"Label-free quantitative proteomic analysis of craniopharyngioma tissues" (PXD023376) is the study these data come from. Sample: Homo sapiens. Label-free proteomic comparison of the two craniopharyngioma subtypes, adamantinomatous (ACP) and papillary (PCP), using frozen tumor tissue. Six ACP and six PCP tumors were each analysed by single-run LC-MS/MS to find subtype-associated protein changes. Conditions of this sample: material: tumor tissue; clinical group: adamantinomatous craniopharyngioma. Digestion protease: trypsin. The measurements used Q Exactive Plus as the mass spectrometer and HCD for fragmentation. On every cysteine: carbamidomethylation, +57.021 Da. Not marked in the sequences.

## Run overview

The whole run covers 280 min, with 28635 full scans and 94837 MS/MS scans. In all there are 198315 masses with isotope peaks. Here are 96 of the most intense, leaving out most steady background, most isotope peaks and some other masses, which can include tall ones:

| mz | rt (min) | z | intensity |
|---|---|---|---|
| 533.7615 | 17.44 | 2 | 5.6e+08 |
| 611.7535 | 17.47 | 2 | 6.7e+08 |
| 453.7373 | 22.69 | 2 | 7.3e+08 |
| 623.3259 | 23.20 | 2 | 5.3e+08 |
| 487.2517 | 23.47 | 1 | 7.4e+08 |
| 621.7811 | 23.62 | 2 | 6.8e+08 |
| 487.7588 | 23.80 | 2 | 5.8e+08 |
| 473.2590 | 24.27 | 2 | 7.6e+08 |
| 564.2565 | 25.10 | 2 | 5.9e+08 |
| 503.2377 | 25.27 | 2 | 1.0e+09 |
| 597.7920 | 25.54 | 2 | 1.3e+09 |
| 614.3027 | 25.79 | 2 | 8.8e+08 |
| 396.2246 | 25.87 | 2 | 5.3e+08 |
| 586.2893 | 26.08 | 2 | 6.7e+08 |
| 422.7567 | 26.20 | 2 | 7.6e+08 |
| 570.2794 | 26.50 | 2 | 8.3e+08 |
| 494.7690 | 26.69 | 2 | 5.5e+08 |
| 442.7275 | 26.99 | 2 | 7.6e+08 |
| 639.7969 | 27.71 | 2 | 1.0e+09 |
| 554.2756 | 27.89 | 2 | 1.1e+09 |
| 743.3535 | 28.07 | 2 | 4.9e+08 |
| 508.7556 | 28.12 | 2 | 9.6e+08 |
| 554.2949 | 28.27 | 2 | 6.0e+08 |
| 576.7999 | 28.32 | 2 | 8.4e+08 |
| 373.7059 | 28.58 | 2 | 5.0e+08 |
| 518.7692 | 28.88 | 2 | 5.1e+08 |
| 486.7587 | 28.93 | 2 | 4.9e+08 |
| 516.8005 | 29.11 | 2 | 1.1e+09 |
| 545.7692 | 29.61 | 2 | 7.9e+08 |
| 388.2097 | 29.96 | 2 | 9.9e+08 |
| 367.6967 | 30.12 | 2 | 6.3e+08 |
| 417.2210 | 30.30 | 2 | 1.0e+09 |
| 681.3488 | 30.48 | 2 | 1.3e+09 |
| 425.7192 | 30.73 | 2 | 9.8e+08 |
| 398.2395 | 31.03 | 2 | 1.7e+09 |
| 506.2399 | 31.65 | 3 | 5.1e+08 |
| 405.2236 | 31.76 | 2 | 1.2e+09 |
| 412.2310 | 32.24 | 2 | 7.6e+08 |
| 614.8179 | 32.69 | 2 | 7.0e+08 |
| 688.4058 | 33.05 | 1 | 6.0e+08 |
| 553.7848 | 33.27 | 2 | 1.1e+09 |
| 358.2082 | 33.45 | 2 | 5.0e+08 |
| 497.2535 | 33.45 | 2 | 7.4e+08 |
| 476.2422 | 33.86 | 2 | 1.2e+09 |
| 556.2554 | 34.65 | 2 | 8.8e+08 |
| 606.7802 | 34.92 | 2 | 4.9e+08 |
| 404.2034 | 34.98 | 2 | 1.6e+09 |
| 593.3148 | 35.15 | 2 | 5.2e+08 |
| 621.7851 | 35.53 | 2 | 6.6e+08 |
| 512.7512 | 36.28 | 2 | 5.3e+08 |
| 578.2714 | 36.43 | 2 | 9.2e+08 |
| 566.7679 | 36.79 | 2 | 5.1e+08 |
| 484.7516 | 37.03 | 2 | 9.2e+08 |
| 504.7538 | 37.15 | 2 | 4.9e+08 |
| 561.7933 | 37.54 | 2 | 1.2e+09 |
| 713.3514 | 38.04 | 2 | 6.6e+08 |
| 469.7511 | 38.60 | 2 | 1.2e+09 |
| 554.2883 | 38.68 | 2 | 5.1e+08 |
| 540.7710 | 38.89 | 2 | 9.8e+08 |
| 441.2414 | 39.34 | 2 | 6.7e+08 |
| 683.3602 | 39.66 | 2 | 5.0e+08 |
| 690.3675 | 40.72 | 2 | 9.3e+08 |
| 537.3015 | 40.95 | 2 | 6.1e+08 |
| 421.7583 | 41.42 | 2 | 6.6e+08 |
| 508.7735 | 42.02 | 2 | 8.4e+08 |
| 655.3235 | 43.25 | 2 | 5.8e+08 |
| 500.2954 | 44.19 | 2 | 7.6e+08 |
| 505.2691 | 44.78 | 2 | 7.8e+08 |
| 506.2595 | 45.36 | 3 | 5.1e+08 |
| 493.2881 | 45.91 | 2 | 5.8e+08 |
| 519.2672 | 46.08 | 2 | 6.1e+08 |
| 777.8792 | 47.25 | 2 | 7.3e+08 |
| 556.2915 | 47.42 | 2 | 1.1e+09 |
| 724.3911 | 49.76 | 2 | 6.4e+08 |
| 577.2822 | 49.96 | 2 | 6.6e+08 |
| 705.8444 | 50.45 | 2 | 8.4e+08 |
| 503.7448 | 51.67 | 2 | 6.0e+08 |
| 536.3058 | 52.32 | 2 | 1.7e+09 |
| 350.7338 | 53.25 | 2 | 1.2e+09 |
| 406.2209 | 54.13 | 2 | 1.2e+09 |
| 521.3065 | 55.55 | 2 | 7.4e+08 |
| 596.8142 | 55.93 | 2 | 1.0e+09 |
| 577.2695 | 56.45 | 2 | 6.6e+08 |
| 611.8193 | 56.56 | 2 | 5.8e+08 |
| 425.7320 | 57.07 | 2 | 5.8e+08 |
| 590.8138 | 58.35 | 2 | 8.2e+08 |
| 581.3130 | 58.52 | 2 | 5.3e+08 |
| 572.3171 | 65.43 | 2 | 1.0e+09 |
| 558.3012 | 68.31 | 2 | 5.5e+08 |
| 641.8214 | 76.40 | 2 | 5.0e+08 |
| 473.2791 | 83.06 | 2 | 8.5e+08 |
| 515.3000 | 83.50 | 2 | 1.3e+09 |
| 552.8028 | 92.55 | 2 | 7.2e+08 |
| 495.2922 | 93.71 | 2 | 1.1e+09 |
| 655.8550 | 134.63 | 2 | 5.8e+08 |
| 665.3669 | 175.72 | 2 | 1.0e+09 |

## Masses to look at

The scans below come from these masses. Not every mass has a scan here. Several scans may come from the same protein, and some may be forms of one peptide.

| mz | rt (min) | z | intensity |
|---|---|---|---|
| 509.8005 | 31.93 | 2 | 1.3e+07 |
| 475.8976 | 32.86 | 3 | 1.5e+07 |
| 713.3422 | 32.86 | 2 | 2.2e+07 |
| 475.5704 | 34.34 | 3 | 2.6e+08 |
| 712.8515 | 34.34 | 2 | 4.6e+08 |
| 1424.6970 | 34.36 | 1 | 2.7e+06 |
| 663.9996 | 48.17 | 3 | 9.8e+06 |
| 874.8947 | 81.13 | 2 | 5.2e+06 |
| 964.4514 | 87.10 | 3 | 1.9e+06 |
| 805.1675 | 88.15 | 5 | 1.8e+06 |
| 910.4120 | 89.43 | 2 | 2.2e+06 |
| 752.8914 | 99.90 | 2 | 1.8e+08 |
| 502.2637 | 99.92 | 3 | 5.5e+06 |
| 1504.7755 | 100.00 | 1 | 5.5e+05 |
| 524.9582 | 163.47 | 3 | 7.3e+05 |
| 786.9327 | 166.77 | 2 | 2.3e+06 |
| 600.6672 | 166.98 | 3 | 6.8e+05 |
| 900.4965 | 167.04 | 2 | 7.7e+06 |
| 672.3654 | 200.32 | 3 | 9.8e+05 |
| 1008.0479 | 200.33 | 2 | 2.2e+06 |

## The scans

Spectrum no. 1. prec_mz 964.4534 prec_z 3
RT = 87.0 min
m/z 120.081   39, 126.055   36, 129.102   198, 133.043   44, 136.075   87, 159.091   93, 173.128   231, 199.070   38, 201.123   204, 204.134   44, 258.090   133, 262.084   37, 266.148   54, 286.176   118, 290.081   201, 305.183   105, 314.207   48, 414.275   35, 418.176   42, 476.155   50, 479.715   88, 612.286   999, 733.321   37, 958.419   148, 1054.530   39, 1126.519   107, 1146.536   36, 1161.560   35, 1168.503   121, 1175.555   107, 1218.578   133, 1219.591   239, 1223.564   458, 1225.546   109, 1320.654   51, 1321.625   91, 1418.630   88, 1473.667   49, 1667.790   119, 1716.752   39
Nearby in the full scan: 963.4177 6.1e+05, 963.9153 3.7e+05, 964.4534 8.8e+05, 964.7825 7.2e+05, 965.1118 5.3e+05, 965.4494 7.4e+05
Match: SLLESEDCKLPSNPCATTNACEKPIG [0.90]
What each peak is:
m/z 133.043: imm(C(cam))
m/z 173.128: a2
m/z 201.123: b2
m/z 286.176: y3
m/z 314.207: b3
m/z 414.275: y4
m/z 1161.560: y11
m/z 1175.555: b10
m/z 1418.630: y13
m/z 1473.667: b13
m/z 1716.752: y16

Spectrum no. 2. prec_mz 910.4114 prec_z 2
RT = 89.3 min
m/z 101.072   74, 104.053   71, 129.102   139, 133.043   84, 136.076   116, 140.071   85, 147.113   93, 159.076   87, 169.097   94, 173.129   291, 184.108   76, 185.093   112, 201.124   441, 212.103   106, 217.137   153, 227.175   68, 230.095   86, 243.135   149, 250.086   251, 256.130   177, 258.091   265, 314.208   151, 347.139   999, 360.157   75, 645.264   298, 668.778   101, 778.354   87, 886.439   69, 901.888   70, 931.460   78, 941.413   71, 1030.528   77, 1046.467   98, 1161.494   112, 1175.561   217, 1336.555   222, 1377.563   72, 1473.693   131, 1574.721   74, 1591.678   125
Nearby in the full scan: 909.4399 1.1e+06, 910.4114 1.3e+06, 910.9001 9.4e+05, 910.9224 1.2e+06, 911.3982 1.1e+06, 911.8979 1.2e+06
Relative to scan 1, this peptide measures about 1071.53 Da lighter. Recurring here: that scan's b2, b3, b10 and b13.
Match: SLLESEDCKLPSNPCA [0.99]
What each peak is:
m/z 133.043: imm(C(cam))
m/z 173.129: a2
m/z 184.108: NP-28 internal
m/z 185.093: PS internal
m/z 201.124: b2
m/z 212.103: NP internal
m/z 227.175: LL internal
m/z 230.095: PC-28 internal
m/z 243.135: LE internal
m/z 250.086: y2
m/z 258.091: PC internal
m/z 314.208: b3
m/z 347.139: y3
m/z 645.264: y6
m/z 886.439: y8
m/z 901.888: parent-17(2+)
m/z 1046.467: y9
m/z 1161.494: y10
m/z 1175.561: b10
m/z 1377.563: y12
m/z 1473.693: b13

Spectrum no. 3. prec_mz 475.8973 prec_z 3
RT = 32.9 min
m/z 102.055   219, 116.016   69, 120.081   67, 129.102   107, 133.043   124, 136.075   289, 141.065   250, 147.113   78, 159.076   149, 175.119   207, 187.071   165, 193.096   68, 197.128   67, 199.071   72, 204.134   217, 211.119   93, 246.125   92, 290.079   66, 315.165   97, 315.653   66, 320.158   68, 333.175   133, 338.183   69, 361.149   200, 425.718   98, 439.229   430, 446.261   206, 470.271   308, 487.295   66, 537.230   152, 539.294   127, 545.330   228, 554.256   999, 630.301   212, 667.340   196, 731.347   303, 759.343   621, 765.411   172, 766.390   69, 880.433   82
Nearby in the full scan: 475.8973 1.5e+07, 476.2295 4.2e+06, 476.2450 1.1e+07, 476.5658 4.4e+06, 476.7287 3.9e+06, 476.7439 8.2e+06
Match: ARLECEIN[+0.9840]TYR [0.99]
What each peak is:
m/z 102.055: imm(E)
m/z 133.043: imm(C(cam))
m/z 136.075: imm(Y)
m/z 175.119: y1
m/z 211.119: b2-17
m/z 290.079: EC internal
m/z 315.653: b5(2+)
m/z 338.183: y2
m/z 439.229: y3
m/z 470.271: b4
m/z 537.230: y4-17
m/z 554.256: y4
m/z 630.301: b5
m/z 667.340: y5
m/z 731.347: a6
m/z 759.343: b6

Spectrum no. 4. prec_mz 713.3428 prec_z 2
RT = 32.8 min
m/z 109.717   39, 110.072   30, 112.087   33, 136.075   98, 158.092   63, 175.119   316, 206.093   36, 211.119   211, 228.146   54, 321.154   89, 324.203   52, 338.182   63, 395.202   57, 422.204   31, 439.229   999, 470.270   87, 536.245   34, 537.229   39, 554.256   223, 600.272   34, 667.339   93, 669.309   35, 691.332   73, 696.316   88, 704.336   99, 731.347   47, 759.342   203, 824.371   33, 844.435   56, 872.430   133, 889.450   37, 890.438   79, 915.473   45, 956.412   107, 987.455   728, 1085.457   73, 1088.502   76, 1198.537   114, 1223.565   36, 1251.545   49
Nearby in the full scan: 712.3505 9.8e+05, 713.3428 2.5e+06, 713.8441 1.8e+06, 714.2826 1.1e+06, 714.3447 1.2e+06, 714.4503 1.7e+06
Same neutral mass as scan 3, in a different charge state and at about the same time. Recurring here: that scan's b4, b6, y1, y2, y3, y4 and y5.
Match: ARLECEIN[+0.9840]TYR [0.99]
What each peak is:
m/z 112.087: imm(R-17)
m/z 136.075: imm(Y)
m/z 158.092: y1-17
m/z 175.119: y1
m/z 211.119: b2-17
m/z 228.146: b2
m/z 321.154: y2-17
m/z 324.203: b3-17
m/z 338.182: y2
m/z 422.204: y3-17
m/z 439.229: y3
m/z 470.270: b4
m/z 536.245: y4-18
m/z 537.229: y4-17
m/z 554.256: y4
m/z 667.339: y5
m/z 669.309: y10-17(2+)
m/z 704.336: parent-18(2+)
m/z 731.347: a6
m/z 759.342: b6
m/z 844.435: a7
m/z 872.430: b7
m/z 956.412: y7
m/z 987.455: b8
m/z 1085.457: y8
m/z 1088.502: b9
m/z 1198.537: y9

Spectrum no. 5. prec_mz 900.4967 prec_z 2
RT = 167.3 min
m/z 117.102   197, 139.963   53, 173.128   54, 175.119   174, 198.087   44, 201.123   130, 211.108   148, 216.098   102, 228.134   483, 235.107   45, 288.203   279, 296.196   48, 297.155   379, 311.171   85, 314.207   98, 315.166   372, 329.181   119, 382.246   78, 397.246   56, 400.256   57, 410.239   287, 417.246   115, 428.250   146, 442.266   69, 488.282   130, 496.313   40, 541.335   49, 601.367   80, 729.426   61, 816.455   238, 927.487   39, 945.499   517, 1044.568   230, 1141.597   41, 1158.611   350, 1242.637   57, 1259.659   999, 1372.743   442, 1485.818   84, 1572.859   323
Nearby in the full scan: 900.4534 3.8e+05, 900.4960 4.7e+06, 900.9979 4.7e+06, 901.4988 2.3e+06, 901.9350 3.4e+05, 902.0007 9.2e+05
Match: VQSLITNVESQLAEIR [0.99]
What each peak is:
m/z 173.128: SL-28 internal
m/z 175.119: y1
m/z 198.087: QS-18 internal
m/z 201.123: SL internal
m/z 211.108: b2-17
m/z 216.098: QS internal
m/z 228.134: b2
m/z 288.203: y2
m/z 296.196: SLI-18 internal
m/z 297.155: b3-18
m/z 311.171: QSL-18 internal
m/z 314.207: SLI internal
m/z 315.166: b3
m/z 329.181: QSL internal
m/z 400.256: a4
m/z 410.239: b4-18
m/z 417.246: y3
m/z 428.250: b4
m/z 442.266: QSLI internal
m/z 488.282: y4
m/z 541.335: b5
m/z 601.367: y5
m/z 729.426: y6
m/z 816.455: y7
m/z 927.487: y8-18
m/z 945.499: y8
m/z 1044.568: y9
m/z 1158.611: y10
m/z 1242.637: y11-17
m/z 1259.659: y11
m/z 1372.743: y12
m/z 1485.818: y13
m/z 1572.859: y14

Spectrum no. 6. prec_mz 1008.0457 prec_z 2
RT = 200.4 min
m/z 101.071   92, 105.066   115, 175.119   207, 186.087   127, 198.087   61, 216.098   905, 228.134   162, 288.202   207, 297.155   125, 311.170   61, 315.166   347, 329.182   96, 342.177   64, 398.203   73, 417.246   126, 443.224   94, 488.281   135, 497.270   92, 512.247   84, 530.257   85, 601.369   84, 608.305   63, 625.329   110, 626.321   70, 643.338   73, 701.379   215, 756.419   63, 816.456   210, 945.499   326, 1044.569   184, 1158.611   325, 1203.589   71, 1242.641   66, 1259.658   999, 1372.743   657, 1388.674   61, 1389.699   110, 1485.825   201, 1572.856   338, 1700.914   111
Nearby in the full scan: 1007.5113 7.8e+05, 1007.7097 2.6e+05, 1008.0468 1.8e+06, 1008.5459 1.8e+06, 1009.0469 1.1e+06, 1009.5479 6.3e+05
Against scan 5, this peptide measures about 215.10 Da heavier. Recurring here: that scan's y7, y8, y9, y10, y11, y12, y13 and y14. Shifted by that mass: scan 5's b2 to 443.224 (b4 here), b3 to 530.257 (b5 here), b4 to 643.338 (b6 here), b5 to 756.419 (b7 here).
Match: SQVQSLITNVESQLAEIR [0.99]
What each peak is:
m/z 101.071: imm(Q)
m/z 175.119: y1
m/z 198.087: b2-18
m/z 216.098: b2
m/z 228.134: QV internal
m/z 288.202: y2
m/z 297.155: b3-18
m/z 311.170: QSL-18 internal
m/z 315.166: b3
m/z 329.182: QSL internal
m/z 417.246: y3
m/z 443.224: b4
m/z 488.281: y4
m/z 512.247: b5-18
m/z 530.257: b5
m/z 601.369: y5
m/z 625.329: b6-18
m/z 643.338: b6
m/z 756.419: b7
m/z 816.456: y7
m/z 945.499: y8
m/z 1044.569: y9
m/z 1158.611: y10
m/z 1242.641: y11-17
m/z 1259.658: y11
m/z 1372.743: y12
m/z 1485.825: y13
m/z 1572.856: y14
m/z 1700.914: y15

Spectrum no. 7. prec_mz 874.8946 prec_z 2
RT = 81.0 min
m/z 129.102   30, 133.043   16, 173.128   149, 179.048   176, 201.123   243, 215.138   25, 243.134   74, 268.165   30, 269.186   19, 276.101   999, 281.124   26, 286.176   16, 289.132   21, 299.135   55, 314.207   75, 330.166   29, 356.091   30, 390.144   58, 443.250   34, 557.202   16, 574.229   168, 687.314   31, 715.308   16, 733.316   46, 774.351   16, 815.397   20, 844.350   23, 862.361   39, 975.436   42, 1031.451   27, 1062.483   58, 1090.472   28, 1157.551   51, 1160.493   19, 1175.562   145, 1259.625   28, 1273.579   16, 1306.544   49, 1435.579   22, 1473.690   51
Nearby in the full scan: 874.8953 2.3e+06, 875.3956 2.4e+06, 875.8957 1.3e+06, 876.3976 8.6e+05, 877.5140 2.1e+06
Compared with scan 2, this peptide measures about 71.03 Da lighter. Recurring here: that scan's b2, b3, b10 and b13. Moved by the same mass: that scan's y2 to 179.048 (y1 here), y3 to 276.101 (y2 here), y6 to 574.229 (y5 here), y9 to 975.436 (y8 here), y10 to 1090.472 (y9 here).
Match: SLLESEDCKLPSNPC [0.99]
What each peak is:
m/z 133.043: imm(C(cam))
m/z 173.128: a2
m/z 179.048: y1
m/z 201.123: b2
m/z 215.138: LE-28 internal
m/z 243.134: LE internal
m/z 276.101: y2
m/z 281.124: PSN-18 internal
m/z 289.132: CK internal
m/z 299.135: PSN internal
m/z 314.207: b3
m/z 330.166: LES internal
m/z 390.144: y3
m/z 443.250: b4
m/z 557.202: y5-17
m/z 574.229: y5
m/z 687.314: y6
m/z 774.351: b7
m/z 975.436: y8
m/z 1062.483: b9
m/z 1090.472: y9
m/z 1157.551: b10-18
m/z 1175.562: b10
m/z 1306.544: y11
m/z 1435.579: y12
m/z 1473.690: b13

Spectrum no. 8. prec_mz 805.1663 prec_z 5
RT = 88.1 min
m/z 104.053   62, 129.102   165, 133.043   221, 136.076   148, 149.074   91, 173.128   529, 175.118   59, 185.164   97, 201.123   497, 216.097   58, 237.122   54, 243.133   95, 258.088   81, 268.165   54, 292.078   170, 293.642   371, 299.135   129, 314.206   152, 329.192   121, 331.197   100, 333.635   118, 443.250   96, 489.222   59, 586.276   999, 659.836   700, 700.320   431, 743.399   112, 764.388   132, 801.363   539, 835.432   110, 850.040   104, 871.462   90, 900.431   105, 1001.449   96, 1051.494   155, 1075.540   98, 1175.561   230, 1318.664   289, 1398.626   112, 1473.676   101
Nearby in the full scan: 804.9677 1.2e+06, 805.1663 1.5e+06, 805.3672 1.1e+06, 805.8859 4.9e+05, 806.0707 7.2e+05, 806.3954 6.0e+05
Match: SLLESEDCKLPSNPCATTNACEKPIGSCVTNPCGPR via the M+2 peak [0.75]; else SLLESEDCKLPSNPCATTN[+0.9840]ACEKPIGSCVTNPCGPR via the M+1 peak [0.10]; else another sequence or form [0.15]
Deamidation and a 13C precursor both add about 1 Da.
What each peak is (best match):
m/z 133.043: imm(C(cam))
m/z 173.128: a2
m/z 175.118: y1
m/z 201.123: b2
m/z 216.097: TN internal
m/z 243.133: LE internal
m/z 258.088: PC internal
m/z 268.165: PIG internal
m/z 293.642: y5(2+)
m/z 299.135: PSN internal
m/z 314.206: b3
m/z 329.192: y3
m/z 443.250: b4
m/z 489.222: y4
m/z 586.276: y5
m/z 700.320: y6
m/z 801.363: y7
m/z 900.431: y8
m/z 1175.561: b10
m/z 1473.676: b13

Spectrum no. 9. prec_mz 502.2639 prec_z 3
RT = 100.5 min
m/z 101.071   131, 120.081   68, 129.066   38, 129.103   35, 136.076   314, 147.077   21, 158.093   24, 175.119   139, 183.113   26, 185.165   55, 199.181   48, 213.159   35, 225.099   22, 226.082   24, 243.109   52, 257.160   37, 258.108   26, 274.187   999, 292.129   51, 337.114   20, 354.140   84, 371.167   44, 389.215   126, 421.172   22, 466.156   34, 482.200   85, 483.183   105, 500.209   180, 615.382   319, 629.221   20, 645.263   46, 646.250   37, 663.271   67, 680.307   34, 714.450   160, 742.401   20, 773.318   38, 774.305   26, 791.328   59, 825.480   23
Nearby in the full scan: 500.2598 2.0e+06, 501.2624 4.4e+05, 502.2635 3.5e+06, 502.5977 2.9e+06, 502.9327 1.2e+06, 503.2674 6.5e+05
Match: QNQEYQVLLDVR [0.99]
What each peak is:
m/z 101.071: a1
m/z 136.076: imm(Y)
m/z 158.093: y1-17
m/z 175.119: y1
m/z 185.165: VL-28 internal
m/z 213.159: VL internal
m/z 225.099: b2-18
m/z 226.082: b2-17
m/z 243.109: b2
m/z 257.160: y2-17
m/z 258.108: QE internal
m/z 274.187: y2
m/z 292.129: YQ internal
m/z 354.140: b3-17
m/z 371.167: b3
m/z 389.215: y3
m/z 421.172: QEY internal
m/z 482.200: b4-18
m/z 483.183: b4-17
m/z 500.209: b4
m/z 615.382: y5
m/z 645.263: b5-18
m/z 646.250: b5-17
m/z 663.271: b5
m/z 714.450: y6
m/z 773.318: b6-18
m/z 774.305: b6-17
m/z 791.328: b6
m/z 825.480: y7-17

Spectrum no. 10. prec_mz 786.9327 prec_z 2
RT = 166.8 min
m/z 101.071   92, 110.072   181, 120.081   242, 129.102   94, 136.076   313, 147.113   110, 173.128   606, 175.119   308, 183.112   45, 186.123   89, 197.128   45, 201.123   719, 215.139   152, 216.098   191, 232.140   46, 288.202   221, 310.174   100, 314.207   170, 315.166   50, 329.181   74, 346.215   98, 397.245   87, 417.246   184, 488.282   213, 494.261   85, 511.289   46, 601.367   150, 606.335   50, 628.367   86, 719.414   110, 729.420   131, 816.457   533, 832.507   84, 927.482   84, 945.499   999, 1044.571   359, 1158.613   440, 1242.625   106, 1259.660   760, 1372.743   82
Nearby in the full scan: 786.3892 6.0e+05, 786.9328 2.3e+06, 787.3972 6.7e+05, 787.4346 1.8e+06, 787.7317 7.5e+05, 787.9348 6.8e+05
Against scan 5, this peptide measures about 227.13 Da lighter. The peaks in common include scan 5's y5, y6, y7, y8, y9, y10, y11 and y12. Moved by the same mass: scan 5's b4 to 201.123 (b2 here), b5 to 314.207 (b3 here).
Match: SLITNVESQLAEIR [0.99]
What each peak is:
m/z 101.071: imm(Q)
m/z 173.128: a2
m/z 175.119: y1
m/z 183.112: b2-18
m/z 197.128: IT-18 internal
m/z 201.123: b2
m/z 215.139: IT internal
m/z 216.098: TN internal
m/z 288.202: y2
m/z 314.207: b3
m/z 315.166: TNV internal
m/z 329.181: ITN internal
m/z 397.245: b4-18
m/z 417.246: y3
m/z 488.282: y4
m/z 511.289: b5-18
m/z 601.367: y5
m/z 628.367: b6
m/z 729.420: y6
m/z 816.457: y7
m/z 927.482: y8-18
m/z 945.499: y8
m/z 1044.571: y9
m/z 1158.613: y10
m/z 1242.625: y11-17
m/z 1259.660: y11
m/z 1372.743: y12

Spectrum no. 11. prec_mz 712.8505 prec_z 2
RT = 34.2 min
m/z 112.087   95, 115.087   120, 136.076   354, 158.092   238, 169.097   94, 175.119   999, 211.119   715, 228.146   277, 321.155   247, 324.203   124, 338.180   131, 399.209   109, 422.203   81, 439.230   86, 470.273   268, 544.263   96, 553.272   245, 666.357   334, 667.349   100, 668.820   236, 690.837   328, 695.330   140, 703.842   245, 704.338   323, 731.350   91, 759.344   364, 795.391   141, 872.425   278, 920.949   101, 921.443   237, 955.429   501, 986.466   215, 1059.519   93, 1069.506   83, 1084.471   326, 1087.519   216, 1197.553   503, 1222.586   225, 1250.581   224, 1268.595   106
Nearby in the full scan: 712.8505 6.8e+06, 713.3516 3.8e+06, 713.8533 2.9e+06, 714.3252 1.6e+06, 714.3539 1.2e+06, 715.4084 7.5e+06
Against scan 3, this peptide measures about 0.98 Da lighter. Shared peaks include scan 3's b4, b6, y1, y2 and y3. Moved by the same mass: scan 3's y4 to 553.272, y5 to 666.357.
Match: ARLECEINTYR [0.99]
What each peak is:
m/z 112.087: imm(R-17)
m/z 136.076: imm(Y)
m/z 158.092: y1-17
m/z 175.119: y1
m/z 211.119: b2-17
m/z 228.146: b2
m/z 321.155: y2-17
m/z 324.203: b3-17
m/z 338.180: y2
m/z 422.203: y3-17
m/z 439.230: y3
m/z 470.273: b4
m/z 544.263: b9(2+)
m/z 553.272: y4
m/z 666.357: y5
m/z 668.820: y10-17(2+)
m/z 703.842: parent-18(2+)
m/z 704.338: parent-17(2+)
m/z 731.350: a6
m/z 759.344: b6
m/z 795.391: y6
m/z 872.425: b7
m/z 955.429: y7
m/z 986.466: b8
m/z 1059.519: a9
m/z 1069.506: b9-18
m/z 1084.471: y8
m/z 1087.519: b9
m/z 1197.553: y9
m/z 1222.586: a10
m/z 1250.581: b10

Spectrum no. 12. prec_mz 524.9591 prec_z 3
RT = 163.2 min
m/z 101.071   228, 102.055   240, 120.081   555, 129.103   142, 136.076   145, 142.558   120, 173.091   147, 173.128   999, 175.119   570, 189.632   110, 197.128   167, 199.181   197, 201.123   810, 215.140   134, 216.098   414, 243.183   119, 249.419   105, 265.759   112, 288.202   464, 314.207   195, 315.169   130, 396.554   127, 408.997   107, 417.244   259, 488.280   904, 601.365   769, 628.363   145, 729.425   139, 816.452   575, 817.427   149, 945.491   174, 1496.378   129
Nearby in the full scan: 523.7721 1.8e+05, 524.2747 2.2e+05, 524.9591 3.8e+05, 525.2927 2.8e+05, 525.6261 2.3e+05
The same neutral mass as scan 10, at another charge, but 4 min earlier. The peaks in common include that scan's y1, y2, y3, y4, y5, y6, y7 and y8.
Match: SLITNVESQLAEIR [0.99]
What each peak is:
m/z 101.071: imm(Q)
m/z 102.055: imm(E)
m/z 173.128: a2
m/z 175.119: y1
m/z 197.128: IT-18 internal
m/z 201.123: b2
m/z 215.140: IT internal
m/z 216.098: TN internal
m/z 288.202: y2
m/z 314.207: b3
m/z 417.244: y3
m/z 488.280: y4
m/z 601.365: y5
m/z 628.363: b6
m/z 729.425: y6
m/z 816.452: y7
m/z 945.491: y8

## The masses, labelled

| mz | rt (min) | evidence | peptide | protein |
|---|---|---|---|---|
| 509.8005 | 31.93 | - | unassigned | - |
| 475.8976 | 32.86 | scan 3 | ARLECEIN[+0.9840]TYR | KRT33B (or a close relative) |
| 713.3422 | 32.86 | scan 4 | ARLECEIN[+0.9840]TYR | KRT33B (or a close relative) |
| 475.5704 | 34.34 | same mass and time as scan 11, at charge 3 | ARLECEINTYR | KRT33B (or a close relative) |
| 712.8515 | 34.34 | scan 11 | ARLECEINTYR | KRT33B (or a close relative) |
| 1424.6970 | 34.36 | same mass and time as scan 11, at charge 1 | ARLECEINTYR | KRT33B (or a close relative) |
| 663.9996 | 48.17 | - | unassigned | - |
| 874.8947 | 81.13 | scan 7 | SLLESEDCKLPSNPC | KRT33B (or a close relative) |
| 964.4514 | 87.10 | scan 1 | SLLESEDCKLPSNPCATTNACEKPIG | KRT33B (or a close relative) |
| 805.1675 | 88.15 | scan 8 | SLLESEDCKLPSNPCATTNACEKPIGSCVTNPCGPR via the M+2 peak (uncertain) | KRT33B (or a close relative) |
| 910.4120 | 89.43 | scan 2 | SLLESEDCKLPSNPCA | KRT33B (or a close relative) |
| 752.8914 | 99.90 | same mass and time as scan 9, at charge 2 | QNQEYQVLLDVR | KRT33B (or a close relative) |
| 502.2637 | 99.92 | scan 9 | QNQEYQVLLDVR | KRT33B (or a close relative) |
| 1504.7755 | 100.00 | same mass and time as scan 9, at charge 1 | QNQEYQVLLDVR | KRT33B (or a close relative) |
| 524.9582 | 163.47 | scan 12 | SLITNVESQLAEIR | KRT33B (or a close relative) |
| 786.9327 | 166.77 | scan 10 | SLITNVESQLAEIR | KRT33B (or a close relative) |
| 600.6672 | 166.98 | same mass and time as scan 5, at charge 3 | VQSLITNVESQLAEIR | KRT33B (or a close relative) |
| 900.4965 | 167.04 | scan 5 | VQSLITNVESQLAEIR | KRT33B (or a close relative) |
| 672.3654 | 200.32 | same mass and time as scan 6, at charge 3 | SQVQSLITNVESQLAEIR | KRT33B (or a close relative) |
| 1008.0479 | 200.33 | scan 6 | SQVQSLITNVESQLAEIR | KRT33B (or a close relative) |

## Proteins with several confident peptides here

- Scans 1, 2, 3, 4, 5, 6, 7, 8, 9, 10, 11 and 12: 9 peptides of Keratin, type I cuticular Ha3-II (KRT33B, Q14525). These scans cover residues 312-329 and 335-393 of its 404 residues. 7 of the peptides could also come from a close relative.